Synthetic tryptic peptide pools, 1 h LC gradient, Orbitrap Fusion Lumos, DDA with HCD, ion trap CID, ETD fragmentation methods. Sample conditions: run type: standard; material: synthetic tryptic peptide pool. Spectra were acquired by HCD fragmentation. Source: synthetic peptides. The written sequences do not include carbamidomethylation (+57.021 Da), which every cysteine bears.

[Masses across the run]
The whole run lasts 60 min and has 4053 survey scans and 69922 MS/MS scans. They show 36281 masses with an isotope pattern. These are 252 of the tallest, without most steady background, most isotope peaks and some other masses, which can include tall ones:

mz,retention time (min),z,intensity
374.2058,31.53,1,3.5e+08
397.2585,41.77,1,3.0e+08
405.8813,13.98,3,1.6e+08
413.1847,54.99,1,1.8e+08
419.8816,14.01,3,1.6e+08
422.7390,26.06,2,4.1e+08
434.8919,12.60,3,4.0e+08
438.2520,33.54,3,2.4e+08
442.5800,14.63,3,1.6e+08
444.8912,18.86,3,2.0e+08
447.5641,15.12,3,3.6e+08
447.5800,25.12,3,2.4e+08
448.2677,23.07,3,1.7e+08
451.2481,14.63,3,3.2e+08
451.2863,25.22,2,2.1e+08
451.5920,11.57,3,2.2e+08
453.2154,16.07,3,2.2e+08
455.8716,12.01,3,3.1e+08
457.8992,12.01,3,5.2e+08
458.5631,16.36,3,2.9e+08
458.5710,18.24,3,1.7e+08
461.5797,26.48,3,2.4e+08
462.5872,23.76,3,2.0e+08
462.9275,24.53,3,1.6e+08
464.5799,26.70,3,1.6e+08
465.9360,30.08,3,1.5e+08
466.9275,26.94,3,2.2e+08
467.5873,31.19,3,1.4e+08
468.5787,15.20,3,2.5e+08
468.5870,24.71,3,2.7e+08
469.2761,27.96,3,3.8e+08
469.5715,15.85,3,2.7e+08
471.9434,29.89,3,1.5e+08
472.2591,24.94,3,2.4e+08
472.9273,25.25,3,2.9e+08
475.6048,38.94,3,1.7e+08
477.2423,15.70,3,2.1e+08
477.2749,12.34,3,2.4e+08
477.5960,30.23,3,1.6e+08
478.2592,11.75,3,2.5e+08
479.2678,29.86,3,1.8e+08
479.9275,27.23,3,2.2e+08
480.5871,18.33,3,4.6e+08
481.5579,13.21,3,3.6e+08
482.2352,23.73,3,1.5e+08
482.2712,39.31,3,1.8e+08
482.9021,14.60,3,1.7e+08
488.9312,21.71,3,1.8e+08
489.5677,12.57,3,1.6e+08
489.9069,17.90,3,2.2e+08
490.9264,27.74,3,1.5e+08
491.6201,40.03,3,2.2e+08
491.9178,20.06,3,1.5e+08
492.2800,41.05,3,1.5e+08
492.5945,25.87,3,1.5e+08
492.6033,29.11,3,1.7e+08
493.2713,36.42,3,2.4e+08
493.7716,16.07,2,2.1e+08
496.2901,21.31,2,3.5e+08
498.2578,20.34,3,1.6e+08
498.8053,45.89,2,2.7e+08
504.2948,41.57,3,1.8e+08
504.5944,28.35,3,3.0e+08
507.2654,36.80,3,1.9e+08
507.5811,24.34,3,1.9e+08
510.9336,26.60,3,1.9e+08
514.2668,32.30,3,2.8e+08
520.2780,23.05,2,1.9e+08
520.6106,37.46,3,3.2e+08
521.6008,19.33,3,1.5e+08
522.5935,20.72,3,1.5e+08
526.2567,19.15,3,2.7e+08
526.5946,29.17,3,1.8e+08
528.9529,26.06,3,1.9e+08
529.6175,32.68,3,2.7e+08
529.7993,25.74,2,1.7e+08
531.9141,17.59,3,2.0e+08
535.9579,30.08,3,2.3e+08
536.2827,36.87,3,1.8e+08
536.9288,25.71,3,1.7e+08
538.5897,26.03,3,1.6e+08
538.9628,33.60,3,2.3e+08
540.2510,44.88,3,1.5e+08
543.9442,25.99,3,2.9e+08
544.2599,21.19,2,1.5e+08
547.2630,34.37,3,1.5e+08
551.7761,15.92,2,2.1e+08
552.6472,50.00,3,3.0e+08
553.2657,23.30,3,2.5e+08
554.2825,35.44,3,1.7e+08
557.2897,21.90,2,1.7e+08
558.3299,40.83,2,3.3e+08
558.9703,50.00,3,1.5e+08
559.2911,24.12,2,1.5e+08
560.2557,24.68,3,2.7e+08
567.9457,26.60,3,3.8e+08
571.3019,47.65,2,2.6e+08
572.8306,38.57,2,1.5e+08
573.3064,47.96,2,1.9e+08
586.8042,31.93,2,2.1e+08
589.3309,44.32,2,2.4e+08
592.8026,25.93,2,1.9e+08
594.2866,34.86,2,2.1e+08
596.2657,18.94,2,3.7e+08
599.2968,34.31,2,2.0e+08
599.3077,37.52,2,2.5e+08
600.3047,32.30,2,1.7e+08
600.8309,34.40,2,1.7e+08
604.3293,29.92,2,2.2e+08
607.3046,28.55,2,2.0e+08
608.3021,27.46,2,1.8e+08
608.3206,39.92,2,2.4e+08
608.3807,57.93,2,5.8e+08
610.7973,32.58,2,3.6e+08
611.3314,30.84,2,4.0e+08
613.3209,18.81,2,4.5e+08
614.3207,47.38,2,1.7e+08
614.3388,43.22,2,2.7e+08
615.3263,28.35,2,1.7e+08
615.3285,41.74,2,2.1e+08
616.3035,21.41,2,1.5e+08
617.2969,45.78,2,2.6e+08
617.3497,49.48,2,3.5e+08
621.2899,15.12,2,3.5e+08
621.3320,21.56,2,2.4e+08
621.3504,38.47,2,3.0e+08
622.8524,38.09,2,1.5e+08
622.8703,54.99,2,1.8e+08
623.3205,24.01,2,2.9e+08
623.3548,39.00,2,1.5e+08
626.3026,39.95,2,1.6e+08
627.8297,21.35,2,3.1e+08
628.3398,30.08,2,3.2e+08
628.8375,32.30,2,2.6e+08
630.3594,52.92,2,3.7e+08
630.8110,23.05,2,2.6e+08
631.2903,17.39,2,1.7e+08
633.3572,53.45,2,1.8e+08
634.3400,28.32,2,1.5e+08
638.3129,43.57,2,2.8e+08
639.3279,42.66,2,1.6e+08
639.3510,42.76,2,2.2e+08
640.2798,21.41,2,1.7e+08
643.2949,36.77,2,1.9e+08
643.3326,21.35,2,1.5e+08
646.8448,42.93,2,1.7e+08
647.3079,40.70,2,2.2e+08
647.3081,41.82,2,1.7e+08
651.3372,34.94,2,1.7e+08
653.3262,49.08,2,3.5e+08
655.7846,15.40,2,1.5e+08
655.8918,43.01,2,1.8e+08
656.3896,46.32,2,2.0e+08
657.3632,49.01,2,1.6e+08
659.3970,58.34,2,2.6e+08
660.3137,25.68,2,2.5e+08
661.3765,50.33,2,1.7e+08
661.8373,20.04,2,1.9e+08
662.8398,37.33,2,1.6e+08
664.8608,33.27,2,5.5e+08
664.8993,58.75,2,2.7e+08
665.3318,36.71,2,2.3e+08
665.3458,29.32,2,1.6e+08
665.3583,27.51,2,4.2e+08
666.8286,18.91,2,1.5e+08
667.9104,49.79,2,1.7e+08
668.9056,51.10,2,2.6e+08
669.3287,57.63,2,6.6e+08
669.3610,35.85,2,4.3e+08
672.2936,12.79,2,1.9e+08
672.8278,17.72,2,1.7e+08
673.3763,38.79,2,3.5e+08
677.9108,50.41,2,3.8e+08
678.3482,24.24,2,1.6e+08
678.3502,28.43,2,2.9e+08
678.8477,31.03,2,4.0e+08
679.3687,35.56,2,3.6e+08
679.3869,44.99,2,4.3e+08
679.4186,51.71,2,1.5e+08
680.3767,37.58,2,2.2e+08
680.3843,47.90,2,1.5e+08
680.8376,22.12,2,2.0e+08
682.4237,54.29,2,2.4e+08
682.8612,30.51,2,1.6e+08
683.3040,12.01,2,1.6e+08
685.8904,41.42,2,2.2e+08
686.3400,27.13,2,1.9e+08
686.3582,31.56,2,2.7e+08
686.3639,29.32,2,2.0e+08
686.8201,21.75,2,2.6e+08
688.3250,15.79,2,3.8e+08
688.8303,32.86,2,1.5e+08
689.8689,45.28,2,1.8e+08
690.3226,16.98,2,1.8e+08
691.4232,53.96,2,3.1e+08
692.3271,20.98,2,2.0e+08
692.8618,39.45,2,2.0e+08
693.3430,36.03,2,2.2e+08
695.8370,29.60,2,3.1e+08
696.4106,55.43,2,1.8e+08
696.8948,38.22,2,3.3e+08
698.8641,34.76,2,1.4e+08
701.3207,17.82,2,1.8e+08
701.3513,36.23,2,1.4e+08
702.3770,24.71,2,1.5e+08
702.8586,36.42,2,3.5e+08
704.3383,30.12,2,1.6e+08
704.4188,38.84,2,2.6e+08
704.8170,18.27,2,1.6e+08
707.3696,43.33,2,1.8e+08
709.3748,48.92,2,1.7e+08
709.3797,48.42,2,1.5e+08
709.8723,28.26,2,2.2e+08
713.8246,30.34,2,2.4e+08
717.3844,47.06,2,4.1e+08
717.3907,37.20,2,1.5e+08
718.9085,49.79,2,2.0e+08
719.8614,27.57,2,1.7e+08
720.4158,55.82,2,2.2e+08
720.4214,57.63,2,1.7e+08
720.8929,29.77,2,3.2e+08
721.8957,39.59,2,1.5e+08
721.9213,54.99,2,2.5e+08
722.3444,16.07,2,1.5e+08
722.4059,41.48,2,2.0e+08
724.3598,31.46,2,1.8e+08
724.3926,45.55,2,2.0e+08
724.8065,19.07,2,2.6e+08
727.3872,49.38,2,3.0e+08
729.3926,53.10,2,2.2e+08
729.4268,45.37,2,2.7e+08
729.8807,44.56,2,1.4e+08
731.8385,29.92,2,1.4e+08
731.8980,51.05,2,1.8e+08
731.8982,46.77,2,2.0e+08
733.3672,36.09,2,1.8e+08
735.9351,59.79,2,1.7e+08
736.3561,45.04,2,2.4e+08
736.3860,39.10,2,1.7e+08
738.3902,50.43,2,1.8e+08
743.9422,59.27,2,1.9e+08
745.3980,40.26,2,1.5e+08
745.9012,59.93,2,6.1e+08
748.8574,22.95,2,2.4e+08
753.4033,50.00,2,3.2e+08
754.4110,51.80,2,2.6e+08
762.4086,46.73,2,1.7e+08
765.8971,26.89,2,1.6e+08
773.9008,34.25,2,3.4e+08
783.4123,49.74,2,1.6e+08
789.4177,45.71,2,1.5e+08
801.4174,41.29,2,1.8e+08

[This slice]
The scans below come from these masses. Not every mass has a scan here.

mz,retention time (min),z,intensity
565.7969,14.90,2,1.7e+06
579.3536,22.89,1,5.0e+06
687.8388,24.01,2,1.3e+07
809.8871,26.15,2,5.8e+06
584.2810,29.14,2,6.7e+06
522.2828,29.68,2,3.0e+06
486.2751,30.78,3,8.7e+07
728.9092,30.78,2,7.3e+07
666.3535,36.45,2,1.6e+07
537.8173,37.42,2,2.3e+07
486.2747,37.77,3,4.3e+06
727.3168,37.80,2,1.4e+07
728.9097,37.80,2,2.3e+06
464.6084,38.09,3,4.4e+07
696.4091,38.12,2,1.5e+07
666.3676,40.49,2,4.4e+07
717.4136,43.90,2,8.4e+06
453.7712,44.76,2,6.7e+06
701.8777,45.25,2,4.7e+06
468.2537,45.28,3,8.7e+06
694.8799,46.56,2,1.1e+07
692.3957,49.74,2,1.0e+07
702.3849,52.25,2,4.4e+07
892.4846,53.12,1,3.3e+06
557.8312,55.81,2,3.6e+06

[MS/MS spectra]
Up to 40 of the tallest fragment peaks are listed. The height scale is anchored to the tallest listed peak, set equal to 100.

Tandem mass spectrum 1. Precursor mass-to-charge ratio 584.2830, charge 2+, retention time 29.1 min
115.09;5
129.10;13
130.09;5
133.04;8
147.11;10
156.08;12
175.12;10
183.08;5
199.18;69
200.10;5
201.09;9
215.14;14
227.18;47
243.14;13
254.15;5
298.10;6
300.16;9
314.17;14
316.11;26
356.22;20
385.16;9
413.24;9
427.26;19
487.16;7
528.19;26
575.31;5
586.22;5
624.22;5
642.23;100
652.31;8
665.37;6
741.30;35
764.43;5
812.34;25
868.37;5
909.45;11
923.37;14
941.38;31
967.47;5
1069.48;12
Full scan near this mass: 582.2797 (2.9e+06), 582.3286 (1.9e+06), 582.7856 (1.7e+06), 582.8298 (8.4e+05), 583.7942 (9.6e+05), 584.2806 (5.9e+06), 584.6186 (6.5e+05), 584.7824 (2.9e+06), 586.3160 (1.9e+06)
Annotated peaks: 156.08 [y1] | 316.11 [y2] | 528.19 [y4] | 642.23 [y6] | 741.30 [y7] | 812.34 [y8] | 941.38 [y9] | 227.18 [b2] | 356.22 [b3] | 427.26 [b4] | 298.10 [y2-18] | 624.22 [y6-18] | 923.37 [y9-18] | 199.18 [a2] | 183.08 [internal EA-18] | 201.09 [internal EA] | 215.14 [internal LE-28] | 243.14 [internal LE] | 300.16 [internal EAV] | 314.17 [internal LEA] | 413.24 [internal LEAV] | 133.04 [imm(C(cam))]
Putative IDs:
#1 LLEAVGGPDCH (confidence 0.99)

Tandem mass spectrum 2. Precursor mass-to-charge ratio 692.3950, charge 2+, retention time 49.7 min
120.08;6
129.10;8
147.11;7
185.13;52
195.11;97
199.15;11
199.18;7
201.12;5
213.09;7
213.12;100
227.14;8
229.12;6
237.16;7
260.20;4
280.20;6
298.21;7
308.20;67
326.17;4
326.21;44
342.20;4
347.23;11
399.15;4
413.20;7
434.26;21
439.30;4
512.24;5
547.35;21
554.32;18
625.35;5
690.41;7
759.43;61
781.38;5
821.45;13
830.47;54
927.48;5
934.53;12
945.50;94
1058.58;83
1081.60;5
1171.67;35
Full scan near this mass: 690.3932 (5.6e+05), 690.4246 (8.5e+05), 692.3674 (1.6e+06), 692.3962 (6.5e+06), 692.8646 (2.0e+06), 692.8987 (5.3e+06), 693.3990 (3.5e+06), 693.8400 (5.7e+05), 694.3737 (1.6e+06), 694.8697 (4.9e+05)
Annotated peaks: 147.11 [y1] | 260.20 [y2] | 347.23 [y3] | 434.26 [y4] | 547.35 [y5] | 759.43 [y7] | 830.47 [y8] | 945.50 [y9] | 1058.58 [y10] | 1171.67 [y11] | 213.12 [b2] | 326.21 [b3] | 439.30 [b4] | 554.32 [b5] | 129.10 [y1-18] | 927.48 [y9-18] | 195.11 [b2-18] | 308.20 [b3-18] | 185.13 [a2] | 298.21 [a3] | 201.12 [internal SI] | 213.09 [internal PD] | 229.12 [internal ID] | 326.17 [internal PDI] | 342.20 [internal IID] | 399.15 [internal DAPD] | 413.20 [internal PDIS]
Putative IDs:
#1 (+26.02)-VSIIDAPDISSLK (confidence 0.85)

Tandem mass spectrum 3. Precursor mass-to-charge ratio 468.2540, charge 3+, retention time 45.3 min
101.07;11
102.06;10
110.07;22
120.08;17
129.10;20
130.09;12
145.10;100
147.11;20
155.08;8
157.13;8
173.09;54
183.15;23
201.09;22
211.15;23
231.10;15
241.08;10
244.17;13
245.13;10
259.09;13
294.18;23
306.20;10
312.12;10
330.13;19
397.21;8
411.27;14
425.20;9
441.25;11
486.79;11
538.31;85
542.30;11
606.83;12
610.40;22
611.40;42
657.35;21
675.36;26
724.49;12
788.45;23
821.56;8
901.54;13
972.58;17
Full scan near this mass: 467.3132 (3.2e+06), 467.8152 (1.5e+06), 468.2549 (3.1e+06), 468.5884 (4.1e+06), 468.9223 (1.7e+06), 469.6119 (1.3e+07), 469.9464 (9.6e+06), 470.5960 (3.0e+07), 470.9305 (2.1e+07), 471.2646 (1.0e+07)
Annotated peaks: 147.11 [y1] | 294.18 [y2] | 441.25 [y3] | 538.31 [y4] | 675.36 [y5] | 788.45 [y6] | 901.54 [y7] | 972.58 [y8] | 486.79 [y8(2+)] | 173.09 [b2] | 129.10 [y1-18] | 130.09 [y1-17] | 542.30 [y9-18(2+)] | 606.83 [y10-18(2+)] | 155.08 [b2-18] | 145.10 [a2] | 201.09 [internal AE] | 231.10 [internal EE-28] | 241.08 [internal EE-18] | 245.13 [internal PF] | 259.09 [internal EE] | 312.12 [internal AEE-18] | 330.13 [internal AEE] | 102.06 [imm(E)] | 110.07 [imm(H)] | 120.08 [imm(F)]
Putative IDs:
#1 TAEEALLHPFFK (confidence 0.99)

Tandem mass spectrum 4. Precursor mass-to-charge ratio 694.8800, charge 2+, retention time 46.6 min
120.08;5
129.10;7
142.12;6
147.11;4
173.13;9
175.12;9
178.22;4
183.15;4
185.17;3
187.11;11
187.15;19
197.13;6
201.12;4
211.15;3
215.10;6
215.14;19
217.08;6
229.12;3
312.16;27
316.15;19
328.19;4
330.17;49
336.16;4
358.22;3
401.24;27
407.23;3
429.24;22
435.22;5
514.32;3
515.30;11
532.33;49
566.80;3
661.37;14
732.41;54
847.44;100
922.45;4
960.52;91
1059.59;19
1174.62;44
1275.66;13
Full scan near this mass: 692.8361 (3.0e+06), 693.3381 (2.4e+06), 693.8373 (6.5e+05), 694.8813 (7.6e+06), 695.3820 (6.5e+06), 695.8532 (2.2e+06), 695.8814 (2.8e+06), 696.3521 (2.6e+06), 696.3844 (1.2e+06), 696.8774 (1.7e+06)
Annotated peaks: 175.12 [y1] | 532.33 [y4] | 661.37 [y5] | 732.41 [y6] | 847.44 [y7] | 960.52 [y8] | 1059.59 [y9] | 1174.62 [y10] | 1275.66 [y11] | 215.14 [b2] | 330.17 [b3] | 429.24 [b4] | 514.32 [y4-18] | 515.30 [y4-17] | 197.13 [b2-18] | 312.16 [b3-18] | 187.15 [a2] | 401.24 [a4] | 187.11 [internal DV-28] | 201.12 [internal ID-28] | 215.10 [internal DV] | 217.08 [internal TD] | 229.12 [internal ID] | 316.15 [internal TDV] | 328.19 [internal DVI] | 358.22 [internal PFI] | 120.08 [imm(F)]
Putative IDs:
#1 ITDVIDAEPFIR (confidence 0.99)

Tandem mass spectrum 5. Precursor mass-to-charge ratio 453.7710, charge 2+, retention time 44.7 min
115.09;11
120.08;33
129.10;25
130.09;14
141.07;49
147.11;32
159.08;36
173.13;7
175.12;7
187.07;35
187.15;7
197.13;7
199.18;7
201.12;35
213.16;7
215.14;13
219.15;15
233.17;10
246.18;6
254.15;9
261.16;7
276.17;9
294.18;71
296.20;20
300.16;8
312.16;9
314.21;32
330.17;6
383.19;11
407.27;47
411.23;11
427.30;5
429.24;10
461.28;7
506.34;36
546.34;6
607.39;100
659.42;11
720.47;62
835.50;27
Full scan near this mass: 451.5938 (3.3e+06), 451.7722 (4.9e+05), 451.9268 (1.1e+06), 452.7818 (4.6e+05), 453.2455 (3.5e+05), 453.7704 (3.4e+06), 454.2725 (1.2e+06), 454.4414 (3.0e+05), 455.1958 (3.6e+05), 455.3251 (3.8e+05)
Annotated peaks: 147.11 [y1] | 294.18 [y2] | 407.27 [y3] | 506.34 [y4] | 607.39 [y5] | 720.47 [y6] | 835.50 [y7] | 187.07 [b2] | 300.16 [b3] | 129.10 [y1-18] | 130.09 [y1-17] | 276.17 [y2-18] | 383.19 [b4-18] | 159.08 [a2] | 173.13 [internal TV-28] | 187.15 [internal IT-28] | 197.13 [internal IT-18] | 201.12 [internal TV] | 213.16 [internal VL] | 215.14 [internal IT] | 233.17 [internal LF-28] | 261.16 [internal LF] | 296.20 [internal ITV-18] | 312.16 [internal DIT-18] | 314.21 [internal ITV] | 330.17 [internal DIT] | 427.30 [internal ITVL] | 429.24 [internal DITV] | 461.28 [internal TVLF] | 120.08 [imm(F)]
Putative IDs:
#1 ADITVLFK (confidence 0.99)

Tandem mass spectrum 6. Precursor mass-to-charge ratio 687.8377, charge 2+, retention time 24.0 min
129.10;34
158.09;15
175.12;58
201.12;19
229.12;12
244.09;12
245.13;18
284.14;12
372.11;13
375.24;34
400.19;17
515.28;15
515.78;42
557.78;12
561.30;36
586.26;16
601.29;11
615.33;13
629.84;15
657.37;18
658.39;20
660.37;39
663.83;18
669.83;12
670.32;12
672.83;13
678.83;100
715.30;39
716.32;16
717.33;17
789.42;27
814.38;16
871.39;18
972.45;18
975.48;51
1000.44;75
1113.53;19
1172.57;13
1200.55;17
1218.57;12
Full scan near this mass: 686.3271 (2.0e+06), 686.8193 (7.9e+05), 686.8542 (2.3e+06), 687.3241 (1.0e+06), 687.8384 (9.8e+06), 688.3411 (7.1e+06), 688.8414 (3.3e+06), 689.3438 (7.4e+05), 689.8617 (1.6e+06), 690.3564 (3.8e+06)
Annotated peaks: 175.12 [y1] | 375.24 [y3] | 561.30 [y5] | 660.37 [y6] | 789.42 [y7] | 975.48 [y9] | 244.09 [b3] | 400.19 [b4] | 586.26 [b6] | 715.30 [b7] | 814.38 [b8] | 871.39 [b9] | 1000.44 [b10] | 1113.53 [b11] | 1200.55 [b12] | 158.09 [y1-17] | 245.13 [y2-17] | 557.78 [y10-17(2+)] | 601.29 [y11-17(2+)] | 972.45 [a10] | 1172.57 [a12] | 678.83 [precursor-18(2+)] | 201.12 [internal LS] | 229.12 [internal EV] | 716.32 [b7 M+1]
Putative IDs:
#1 (+42.01)-GGSRGEEVGELSR (confidence 0.80)

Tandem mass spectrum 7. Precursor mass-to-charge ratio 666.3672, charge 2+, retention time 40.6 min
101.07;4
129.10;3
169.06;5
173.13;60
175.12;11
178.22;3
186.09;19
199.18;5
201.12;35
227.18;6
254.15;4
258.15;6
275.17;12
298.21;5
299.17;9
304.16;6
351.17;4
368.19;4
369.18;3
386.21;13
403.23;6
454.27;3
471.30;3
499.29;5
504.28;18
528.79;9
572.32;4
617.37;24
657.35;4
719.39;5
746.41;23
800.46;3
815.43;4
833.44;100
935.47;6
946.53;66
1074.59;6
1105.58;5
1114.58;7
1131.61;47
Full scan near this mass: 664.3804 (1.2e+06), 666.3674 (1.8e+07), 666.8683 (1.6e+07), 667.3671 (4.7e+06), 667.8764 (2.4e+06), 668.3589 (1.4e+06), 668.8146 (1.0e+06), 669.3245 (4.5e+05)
Annotated peaks: 175.12 [y1] | 304.16 [y2] | 403.23 [y3] | 504.28 [y4] | 617.37 [y5] | 746.41 [y6] | 833.44 [y7] | 946.53 [y8] | 1074.59 [y9] | 1131.61 [y10] | 201.12 [b2] | 258.15 [b3] | 386.21 [b4] | 499.29 [b5] | 815.43 [y7-18] | 528.79 [y9-18(2+)] | 1114.58 [y10-17] | 368.19 [b4-18] | 369.18 [b4-17] | 173.13 [a2] | 471.30 [a5] | 186.09 [internal GQ] | 299.17 [internal LGQ] | 101.07 [imm(Q)]
Putative IDs:
#1 SLGQLSELTVER (confidence 0.99)

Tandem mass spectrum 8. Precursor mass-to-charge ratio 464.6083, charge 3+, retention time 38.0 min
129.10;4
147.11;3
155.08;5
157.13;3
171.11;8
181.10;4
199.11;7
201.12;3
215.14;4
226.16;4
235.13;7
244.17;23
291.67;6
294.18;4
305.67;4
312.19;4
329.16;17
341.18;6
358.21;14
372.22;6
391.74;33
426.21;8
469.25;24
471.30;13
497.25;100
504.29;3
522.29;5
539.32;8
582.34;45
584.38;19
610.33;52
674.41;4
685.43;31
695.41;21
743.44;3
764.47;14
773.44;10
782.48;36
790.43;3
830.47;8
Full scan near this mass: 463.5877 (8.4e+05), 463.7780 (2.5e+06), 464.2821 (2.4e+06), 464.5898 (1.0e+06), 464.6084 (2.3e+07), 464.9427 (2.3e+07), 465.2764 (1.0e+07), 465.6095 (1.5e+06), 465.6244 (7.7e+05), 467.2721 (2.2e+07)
Annotated peaks: 147.11 [y1] | 244.17 [y2] | 358.21 [y3] | 471.30 [y4] | 584.38 [y5] | 685.43 [y6] | 782.48 [y7] | 391.74 [y7(2+)] | 329.16 [b3] | 426.21 [b4] | 497.25 [b5] | 610.33 [b6] | 305.67 [b6(2+)] | 129.10 [y1-18] | 226.16 [y2-18] | 341.18 [y3-17] | 764.47 [y7-18] | 790.43 [b8-18] | 469.25 [a5] | 582.34 [a6] | 171.11 [internal PT-28] | 181.10 [internal PT-18] | 199.11 [internal PT] | 215.14 [internal TL] | 294.18 [internal LPT-18] | 312.19 [internal LPT] | 539.32 [internal PTLLN]
Putative IDs:
#1 GRDPALPTLLNPK (confidence 0.99)

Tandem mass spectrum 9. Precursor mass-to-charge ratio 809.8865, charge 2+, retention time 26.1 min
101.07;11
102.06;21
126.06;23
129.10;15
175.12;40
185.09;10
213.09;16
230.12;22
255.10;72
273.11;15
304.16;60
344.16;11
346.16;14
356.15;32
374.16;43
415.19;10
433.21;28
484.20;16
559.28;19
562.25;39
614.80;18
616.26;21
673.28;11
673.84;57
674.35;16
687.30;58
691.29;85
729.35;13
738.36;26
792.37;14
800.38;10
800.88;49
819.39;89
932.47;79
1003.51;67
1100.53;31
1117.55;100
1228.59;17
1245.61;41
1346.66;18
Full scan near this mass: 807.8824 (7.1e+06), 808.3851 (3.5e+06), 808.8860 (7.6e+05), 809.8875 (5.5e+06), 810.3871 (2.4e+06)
Annotated peaks: 175.12 [y1] | 304.16 [y2] | 433.21 [y3] | 562.25 [y4] | 691.29 [y5] | 819.39 [y6] | 932.47 [y7] | 1003.51 [y8] | 1117.55 [y9] | 559.28 [y9(2+)] | 1245.61 [y10] | 1346.66 [y11] | 673.84 [y11(2+)] | 738.36 [y12(2+)] | 273.11 [b2] | 374.16 [b3] | 616.26 [b5] | 687.30 [b6] | 800.38 [b7] | 415.19 [y3-18] | 673.28 [y5-18] | 1100.53 [y9-17] | 1228.59 [y10-17] | 614.80 [y10-17(2+)] | 729.35 [y12-18(2+)] | 255.10 [b2-18] | 356.15 [b3-18] | 484.20 [b4-18] | 346.16 [a3] | 800.88 [precursor-18(2+)] | 230.12 [internal TQ] | 344.16 [internal TQN] | 101.07 [imm(Q)] | 102.06 [imm(E)] | 674.35 [y11(2+) M+1]
Putative IDs:
#1 (+42.01)-TETQNALKEEEER (confidence 0.90)

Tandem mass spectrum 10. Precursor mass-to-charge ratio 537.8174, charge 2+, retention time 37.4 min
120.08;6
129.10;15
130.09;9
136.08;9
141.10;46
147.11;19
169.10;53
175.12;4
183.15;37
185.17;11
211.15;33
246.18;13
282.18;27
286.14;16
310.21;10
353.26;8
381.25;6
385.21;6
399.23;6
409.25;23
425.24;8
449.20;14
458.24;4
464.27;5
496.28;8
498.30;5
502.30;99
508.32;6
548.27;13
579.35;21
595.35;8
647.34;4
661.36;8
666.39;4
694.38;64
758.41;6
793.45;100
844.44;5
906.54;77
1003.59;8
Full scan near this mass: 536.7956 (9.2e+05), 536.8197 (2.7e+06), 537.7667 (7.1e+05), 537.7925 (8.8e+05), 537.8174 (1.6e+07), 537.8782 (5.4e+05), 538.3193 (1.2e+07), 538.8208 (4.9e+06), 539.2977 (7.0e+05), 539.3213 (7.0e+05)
Annotated peaks: 147.11 [y1] | 246.18 [y2] | 409.25 [y3] | 508.32 [y4] | 579.35 [y5] | 694.38 [y6] | 793.45 [y7] | 906.54 [y8] | 1003.59 [y9] | 502.30 [y9(2+)] | 169.10 [b2] | 282.18 [b3] | 381.25 [b4] | 496.28 [b5] | 666.39 [b7] | 129.10 [y1-18] | 130.09 [y1-17] | 141.10 [a2] | 353.26 [a4] | 183.15 [internal PL-28] | 211.15 [internal PL] | 286.14 [internal VDA] | 310.21 [internal PLV] | 385.21 [internal VDAV] | 399.23 [internal LVDA] | 425.24 [internal PLVD] | 449.20 [internal DAVY] | 595.35 [internal PLVDAV] | 136.08 [imm(Y)]
Putative IDs:
#1 APLVDAVYVK (confidence 0.99)

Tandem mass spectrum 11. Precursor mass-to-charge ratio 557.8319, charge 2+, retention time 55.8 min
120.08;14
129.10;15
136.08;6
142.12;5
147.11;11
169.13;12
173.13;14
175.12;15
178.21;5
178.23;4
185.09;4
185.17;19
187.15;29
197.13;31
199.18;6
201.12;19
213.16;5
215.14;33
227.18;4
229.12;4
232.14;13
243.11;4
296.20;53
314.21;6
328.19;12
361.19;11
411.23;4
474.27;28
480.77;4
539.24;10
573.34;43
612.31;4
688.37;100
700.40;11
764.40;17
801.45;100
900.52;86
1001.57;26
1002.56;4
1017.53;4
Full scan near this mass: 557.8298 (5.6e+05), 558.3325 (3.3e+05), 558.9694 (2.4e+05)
Annotated peaks: 175.12 [y1] | 232.14 [y2] | 361.19 [y3] | 474.27 [y4] | 573.34 [y5] | 688.37 [y6] | 801.45 [y7] | 900.52 [y8] | 1001.57 [y9] | 215.14 [b2] | 314.21 [b3] | 197.13 [b2-18] | 296.20 [b3-18] | 187.15 [a2] | 173.13 [internal TV-28] | 185.17 [internal VL-28] | 201.12 [internal TV] | 213.16 [internal VL] | 229.12 [internal LD] | 328.19 [internal VLD] | 1002.56 [y9 M+1]
Putative IDs:
#1 LTVLDVLEGR (confidence 0.99)

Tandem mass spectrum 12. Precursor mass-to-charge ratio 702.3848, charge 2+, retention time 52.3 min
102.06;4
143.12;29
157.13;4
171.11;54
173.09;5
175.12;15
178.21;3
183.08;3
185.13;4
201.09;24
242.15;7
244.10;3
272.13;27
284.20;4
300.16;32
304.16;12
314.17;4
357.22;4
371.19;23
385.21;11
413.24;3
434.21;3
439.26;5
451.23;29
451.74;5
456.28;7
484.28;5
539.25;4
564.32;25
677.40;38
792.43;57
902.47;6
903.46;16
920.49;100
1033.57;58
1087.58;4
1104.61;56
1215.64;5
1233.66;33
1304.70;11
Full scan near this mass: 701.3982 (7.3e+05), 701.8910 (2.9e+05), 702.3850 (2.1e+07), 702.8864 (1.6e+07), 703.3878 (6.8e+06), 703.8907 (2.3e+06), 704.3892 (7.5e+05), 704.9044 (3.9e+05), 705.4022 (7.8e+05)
Annotated peaks: 175.12 [y1] | 304.16 [y2] | 451.23 [y3] | 564.32 [y4] | 677.40 [y5] | 792.43 [y6] | 920.49 [y7] | 1033.57 [y8] | 1104.61 [y9] | 1233.66 [y10] | 1304.70 [y11] | 171.11 [b2] | 300.16 [b3] | 371.19 [b4] | 484.28 [b5] | 434.21 [y3-17] | 902.47 [y7-18] | 903.46 [y7-17] | 451.74 [y7-18(2+)] | 1087.58 [y9-17] | 1215.64 [y10-18] | 143.12 [a2] | 456.28 [a5] | 157.13 [internal AL-28] | 173.09 [internal AE-28] | 183.08 [internal AE-18] | 185.13 [internal AL] | 201.09 [internal AE] | 242.15 [internal LQ] | 244.10 [internal QD] | 272.13 [internal AEA] | 314.17 [internal EAL] | 385.21 [internal AEAL] | 102.06 [imm(E)]
Putative IDs:
#1 VAEALQDLLFER (confidence 0.99)

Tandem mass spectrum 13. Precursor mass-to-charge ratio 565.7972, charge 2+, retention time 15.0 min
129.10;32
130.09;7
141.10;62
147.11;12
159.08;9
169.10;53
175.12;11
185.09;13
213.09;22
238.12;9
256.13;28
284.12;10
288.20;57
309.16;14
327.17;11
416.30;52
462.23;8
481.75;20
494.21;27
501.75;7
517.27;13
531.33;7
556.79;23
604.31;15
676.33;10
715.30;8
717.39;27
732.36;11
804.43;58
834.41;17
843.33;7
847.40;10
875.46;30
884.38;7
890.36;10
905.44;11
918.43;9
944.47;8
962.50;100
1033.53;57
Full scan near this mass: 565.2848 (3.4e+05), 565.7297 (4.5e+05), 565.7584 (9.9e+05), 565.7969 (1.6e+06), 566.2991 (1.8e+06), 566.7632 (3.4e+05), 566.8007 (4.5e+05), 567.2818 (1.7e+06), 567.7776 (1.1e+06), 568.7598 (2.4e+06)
Annotated peaks: 147.11 [y1] | 416.30 [y3] | 531.33 [y4] | 717.39 [y6] | 804.43 [y7] | 875.46 [y8] | 962.50 [y9] | 481.75 [y9(2+)] | 1033.53 [y10] | 517.27 [y10(2+)] | 169.10 [b2] | 256.13 [b3] | 327.17 [b4] | 715.30 [b8] | 129.10 [y1-18] | 130.09 [y1-17] | 944.47 [y9-18] | 238.12 [b3-18] | 309.16 [b4-18] | 141.10 [a2] | 556.79 [precursor-18(2+)] | 159.08 [internal AS]
Putative IDs:
#1 PASASGEDLRK (confidence 0.99)

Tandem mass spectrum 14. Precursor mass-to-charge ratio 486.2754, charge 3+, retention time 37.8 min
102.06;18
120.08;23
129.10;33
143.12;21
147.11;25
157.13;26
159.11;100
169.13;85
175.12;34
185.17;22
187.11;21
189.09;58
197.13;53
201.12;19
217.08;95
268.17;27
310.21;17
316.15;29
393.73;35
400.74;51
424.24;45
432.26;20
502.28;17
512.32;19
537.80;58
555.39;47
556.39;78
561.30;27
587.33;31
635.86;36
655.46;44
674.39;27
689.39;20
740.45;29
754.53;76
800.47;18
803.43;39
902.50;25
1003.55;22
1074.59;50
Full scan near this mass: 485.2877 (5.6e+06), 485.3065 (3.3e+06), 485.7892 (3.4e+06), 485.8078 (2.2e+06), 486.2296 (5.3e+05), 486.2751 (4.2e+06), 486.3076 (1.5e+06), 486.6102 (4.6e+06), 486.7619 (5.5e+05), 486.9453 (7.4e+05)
Annotated peaks: 175.12 [y1] | 432.26 [y3] | 561.30 [y4] | 674.39 [y5] | 803.43 [y6] | 902.50 [y7] | 1003.55 [y8] | 502.28 [y8(2+)] | 1074.59 [y9] | 537.80 [y9(2+)] | 587.33 [y10(2+)] | 635.86 [y11(2+)] | 424.24 [y11(3+)] | 187.11 [b2] | 159.11 [a2] | 268.17 [internal PVA] | 102.06 [imm(E)]
Putative IDs:
#1 SVPVATVELEEKR (confidence 0.99)

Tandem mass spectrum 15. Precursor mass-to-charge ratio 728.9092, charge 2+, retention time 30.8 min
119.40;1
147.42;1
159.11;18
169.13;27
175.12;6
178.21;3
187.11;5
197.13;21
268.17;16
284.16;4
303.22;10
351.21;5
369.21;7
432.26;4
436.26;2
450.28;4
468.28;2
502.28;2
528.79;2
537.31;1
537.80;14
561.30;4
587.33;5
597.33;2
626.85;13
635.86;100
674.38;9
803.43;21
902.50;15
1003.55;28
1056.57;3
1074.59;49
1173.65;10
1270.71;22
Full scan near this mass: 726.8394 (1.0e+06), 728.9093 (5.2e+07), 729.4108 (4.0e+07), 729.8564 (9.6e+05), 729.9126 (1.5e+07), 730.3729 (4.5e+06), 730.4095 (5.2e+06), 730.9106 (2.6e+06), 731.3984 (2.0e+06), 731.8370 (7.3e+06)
Same neutral mass as scan 14, at another charge, but 7 min earlier. The peaks in common include that scan's y6, y7, y8, y8(2+), y9, y9(2+), y10(2+) and y11(2+).
Annotated peaks: 175.12 [y1] | 303.22 [y2] | 432.26 [y3] | 561.30 [y4] | 674.38 [y5] | 803.43 [y6] | 902.50 [y7] | 1003.55 [y8] | 502.28 [y8(2+)] | 1074.59 [y9] | 537.80 [y9(2+)] | 1173.65 [y10] | 587.33 [y10(2+)] | 1270.71 [y11] | 635.86 [y11(2+)] | 187.11 [b2] | 284.16 [b3] | 1056.57 [y9-18] | 528.79 [y9-18(2+)] | 626.85 [y11-18(2+)] | 436.26 [b5-18] | 537.31 [b6-18] | 159.11 [a2] | 169.13 [internal VP-28] | 197.13 [internal VP] | 268.17 [internal PVA] | 369.21 [internal PVAT] | 468.28 [internal PVATV] | 597.33 [internal PVATVE]
Putative IDs:
#1 SVPVATVELEEKR (confidence 0.99)

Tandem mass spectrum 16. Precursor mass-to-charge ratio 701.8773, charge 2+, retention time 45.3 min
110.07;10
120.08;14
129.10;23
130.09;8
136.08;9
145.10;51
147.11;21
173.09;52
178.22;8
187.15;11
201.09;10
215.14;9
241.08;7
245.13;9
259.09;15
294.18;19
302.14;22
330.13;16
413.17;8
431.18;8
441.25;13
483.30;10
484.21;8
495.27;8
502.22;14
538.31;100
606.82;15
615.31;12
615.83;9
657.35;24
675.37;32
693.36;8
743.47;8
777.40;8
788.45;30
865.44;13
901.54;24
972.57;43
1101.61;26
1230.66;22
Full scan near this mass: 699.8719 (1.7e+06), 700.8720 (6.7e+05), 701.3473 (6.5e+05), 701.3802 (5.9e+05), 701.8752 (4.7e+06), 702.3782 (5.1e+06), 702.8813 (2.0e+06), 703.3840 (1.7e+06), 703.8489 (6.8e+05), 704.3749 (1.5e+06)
Same neutral mass as scan 3, in a different charge state and at about the same time. The peaks in common include that scan's y1, y2, y3, y4, y5, y6, y7 and y8.
Annotated peaks: 147.11 [y1] | 294.18 [y2] | 441.25 [y3] | 538.31 [y4] | 675.37 [y5] | 788.45 [y6] | 901.54 [y7] | 972.57 [y8] | 1101.61 [y9] | 1230.66 [y10] | 615.83 [y10(2+)] | 173.09 [b2] | 302.14 [b3] | 431.18 [b4] | 502.22 [b5] | 615.31 [b6] | 865.44 [b8] | 129.10 [y1-18] | 130.09 [y1-17] | 606.82 [y10-18(2+)] | 413.17 [b4-18] | 484.21 [b5-18] | 145.10 [a2] | 693.36 [precursor-17(2+)] | 201.09 [internal AE] | 241.08 [internal EE-18] | 245.13 [internal PF] | 259.09 [internal EE] | 330.13 [internal AEE] | 495.27 [internal LHPF] | 110.07 [imm(H)] | 120.08 [imm(F)]
Putative IDs:
#1 TAEEALLHPFFK (confidence 0.99)

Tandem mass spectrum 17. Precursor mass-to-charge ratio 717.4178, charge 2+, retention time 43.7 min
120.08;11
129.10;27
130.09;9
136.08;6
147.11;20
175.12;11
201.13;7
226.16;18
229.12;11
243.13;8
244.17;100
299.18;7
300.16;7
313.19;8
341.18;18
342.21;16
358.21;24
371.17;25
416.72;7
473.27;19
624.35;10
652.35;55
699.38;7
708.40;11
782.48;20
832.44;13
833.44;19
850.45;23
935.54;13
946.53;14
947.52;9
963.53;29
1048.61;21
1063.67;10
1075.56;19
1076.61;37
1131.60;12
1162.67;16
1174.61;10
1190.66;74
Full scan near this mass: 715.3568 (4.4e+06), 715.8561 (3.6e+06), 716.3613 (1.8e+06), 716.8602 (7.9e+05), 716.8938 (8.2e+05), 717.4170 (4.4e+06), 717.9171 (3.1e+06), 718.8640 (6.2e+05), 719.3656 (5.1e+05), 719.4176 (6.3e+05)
Relative to scan 8, the neutral mass is about 42.02 Da heavier. The peaks in common include scan 8's y1, y2, y3 and y7. Moved by the same mass: that scan's b3 to 371.17, b6 to 652.35.
Annotated peaks: 147.11 [y1] | 244.17 [y2] | 358.21 [y3] | 782.48 [y7] | 1063.67 [y10] | 371.17 [b3] | 652.35 [b6] | 850.45 [b8] | 963.53 [b9] | 1076.61 [b10] | 1190.66 [b11] | 129.10 [y1-18] | 130.09 [y1-17] | 226.16 [y2-18] | 341.18 [y3-17] | 832.44 [b8-18] | 416.72 [b8-18(2+)] | 473.27 [b9-18(2+)] | 624.35 [a6] | 935.54 [a9] | 1048.61 [a10] | 1162.67 [a11]
Putative IDs:
#1 (+42.01)-GRDPALPTLLNPK (confidence 0.65)

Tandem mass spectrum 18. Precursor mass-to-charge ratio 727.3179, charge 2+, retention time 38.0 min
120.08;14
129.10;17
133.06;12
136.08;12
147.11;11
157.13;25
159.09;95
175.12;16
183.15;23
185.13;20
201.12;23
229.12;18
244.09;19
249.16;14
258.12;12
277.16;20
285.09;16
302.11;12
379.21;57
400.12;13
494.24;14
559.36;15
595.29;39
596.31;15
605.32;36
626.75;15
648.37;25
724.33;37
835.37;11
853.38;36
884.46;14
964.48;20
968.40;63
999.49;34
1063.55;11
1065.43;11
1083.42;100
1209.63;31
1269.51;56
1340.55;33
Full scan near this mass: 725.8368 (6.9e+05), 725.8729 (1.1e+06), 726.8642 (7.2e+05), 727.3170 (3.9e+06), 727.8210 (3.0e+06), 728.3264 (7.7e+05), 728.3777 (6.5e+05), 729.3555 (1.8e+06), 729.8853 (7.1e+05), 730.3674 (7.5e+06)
Annotated peaks: 494.24 [y4] | 595.29 [y5] | 724.33 [y6] | 853.38 [y7] | 968.40 [y8] | 1083.42 [y9] | 1269.51 [y10] | 1340.55 [y11] | 185.13 [b2] | 835.37 [y7-18] | 1065.43 [y9-18] | 626.75 [y10-17(2+)] | 157.13 [a2] | 258.12 [internal AW] | 302.11 [internal WD] | 120.08 [imm(F)] | 159.09 [imm(W)]
Putative IDs:
#1 IAWDDEETRDGF (confidence 0.98)

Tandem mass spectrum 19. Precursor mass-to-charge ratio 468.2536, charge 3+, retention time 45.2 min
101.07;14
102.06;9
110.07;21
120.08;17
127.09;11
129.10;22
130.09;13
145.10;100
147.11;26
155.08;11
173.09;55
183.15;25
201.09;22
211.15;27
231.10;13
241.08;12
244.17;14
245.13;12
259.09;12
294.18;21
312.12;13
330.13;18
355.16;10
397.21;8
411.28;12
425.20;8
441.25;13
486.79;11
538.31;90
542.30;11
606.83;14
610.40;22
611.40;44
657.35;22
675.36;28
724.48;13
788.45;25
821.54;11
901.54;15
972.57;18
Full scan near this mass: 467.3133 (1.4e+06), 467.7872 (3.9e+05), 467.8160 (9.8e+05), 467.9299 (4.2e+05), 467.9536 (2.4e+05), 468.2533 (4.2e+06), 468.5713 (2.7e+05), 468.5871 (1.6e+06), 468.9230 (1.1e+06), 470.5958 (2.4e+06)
Same neutral mass as scan 16, at another charge and at about the same time. The peaks in common include scan 16's y1, y2, y3, y4, y5, y6, y7 and y8.
Annotated peaks: 147.11 [y1] | 294.18 [y2] | 441.25 [y3] | 538.31 [y4] | 675.36 [y5] | 788.45 [y6] | 901.54 [y7] | 972.57 [y8] | 486.79 [y8(2+)] | 173.09 [b2] | 129.10 [y1-18] | 130.09 [y1-17] | 542.30 [y9-18(2+)] | 606.83 [y10-18(2+)] | 155.08 [b2-18] | 145.10 [a2] | 201.09 [internal AE] | 231.10 [internal EE-28] | 241.08 [internal EE-18] | 245.13 [internal PF] | 259.09 [internal EE] | 312.12 [internal AEE-18] | 330.13 [internal AEE] | 102.06 [imm(E)] | 110.07 [imm(H)] | 120.08 [imm(F)]
Putative IDs:
#1 TAEEALLHPFFK (confidence 0.99)

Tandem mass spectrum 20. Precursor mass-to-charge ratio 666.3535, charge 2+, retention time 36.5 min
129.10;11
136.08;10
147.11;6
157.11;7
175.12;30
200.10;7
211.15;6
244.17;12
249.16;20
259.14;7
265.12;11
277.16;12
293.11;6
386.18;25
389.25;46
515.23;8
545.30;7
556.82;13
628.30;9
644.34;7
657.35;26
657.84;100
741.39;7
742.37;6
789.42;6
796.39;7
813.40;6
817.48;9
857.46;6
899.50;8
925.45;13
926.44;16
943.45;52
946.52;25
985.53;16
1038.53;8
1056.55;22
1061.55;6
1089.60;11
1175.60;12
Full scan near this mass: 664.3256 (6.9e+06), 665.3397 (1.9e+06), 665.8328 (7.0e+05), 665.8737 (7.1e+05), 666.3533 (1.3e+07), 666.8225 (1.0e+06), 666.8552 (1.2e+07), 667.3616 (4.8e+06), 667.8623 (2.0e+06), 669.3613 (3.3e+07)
Annotated peaks: 175.12 [y1] | 389.25 [y3] | 817.48 [y7] | 946.52 [y8] | 1061.55 [y9] | 1175.60 [y10] | 386.18 [b3] | 515.23 [b4] | 628.30 [b5] | 741.39 [b6] | 943.45 [b8] | 1056.55 [b9] | 157.11 [y1-18] | 259.14 [y2-17] | 925.45 [b8-18] | 926.44 [b8-17] | 1038.53 [b9-18] | 657.35 [precursor-18(2+)] | 657.84 [precursor-17(2+)]
Putative IDs:
#1 RNDELLSDLTR (confidence 0.99)

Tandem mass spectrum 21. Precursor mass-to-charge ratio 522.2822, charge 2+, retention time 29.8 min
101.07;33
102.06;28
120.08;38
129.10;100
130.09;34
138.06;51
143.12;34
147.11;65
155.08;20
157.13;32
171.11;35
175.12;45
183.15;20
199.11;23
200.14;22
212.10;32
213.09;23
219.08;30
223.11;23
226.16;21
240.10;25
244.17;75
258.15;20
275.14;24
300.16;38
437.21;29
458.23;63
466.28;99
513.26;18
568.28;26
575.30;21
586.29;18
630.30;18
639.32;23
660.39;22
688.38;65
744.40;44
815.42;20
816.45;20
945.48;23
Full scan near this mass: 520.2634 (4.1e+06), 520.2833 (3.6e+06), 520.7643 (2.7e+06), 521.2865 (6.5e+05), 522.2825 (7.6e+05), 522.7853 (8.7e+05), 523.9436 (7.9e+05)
Annotated peaks: none made
Putative IDs: unassigned

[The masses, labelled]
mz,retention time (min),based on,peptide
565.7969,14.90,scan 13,PASASGEDLRK
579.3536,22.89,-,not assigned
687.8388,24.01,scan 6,(+42.01)-GGSRGEEVGELSR (uncertain)
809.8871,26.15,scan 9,(+42.01)-TETQNALKEEEER
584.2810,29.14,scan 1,LLEAVGGPDCH
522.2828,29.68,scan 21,not assigned
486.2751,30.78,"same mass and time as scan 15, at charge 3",SVPVATVELEEKR
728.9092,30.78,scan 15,SVPVATVELEEKR
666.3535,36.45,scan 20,RNDELLSDLTR
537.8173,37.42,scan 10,APLVDAVYVK
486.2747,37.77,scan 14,SVPVATVELEEKR
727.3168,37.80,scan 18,IAWDDEETRDGF
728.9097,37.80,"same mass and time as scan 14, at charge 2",SVPVATVELEEKR
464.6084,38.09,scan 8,GRDPALPTLLNPK
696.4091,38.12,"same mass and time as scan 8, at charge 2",GRDPALPTLLNPK
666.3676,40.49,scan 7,SLGQLSELTVER
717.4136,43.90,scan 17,(+42.01)-GRDPALPTLLNPK (uncertain)
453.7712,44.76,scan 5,ADITVLFK
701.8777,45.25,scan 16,TAEEALLHPFFK
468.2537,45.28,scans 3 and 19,TAEEALLHPFFK
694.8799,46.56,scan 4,ITDVIDAEPFIR
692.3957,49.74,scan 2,(+26.02)-VSIIDAPDISSLK
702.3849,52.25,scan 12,VAEALQDLLFER
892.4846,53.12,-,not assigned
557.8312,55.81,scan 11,LTVLDVLEGR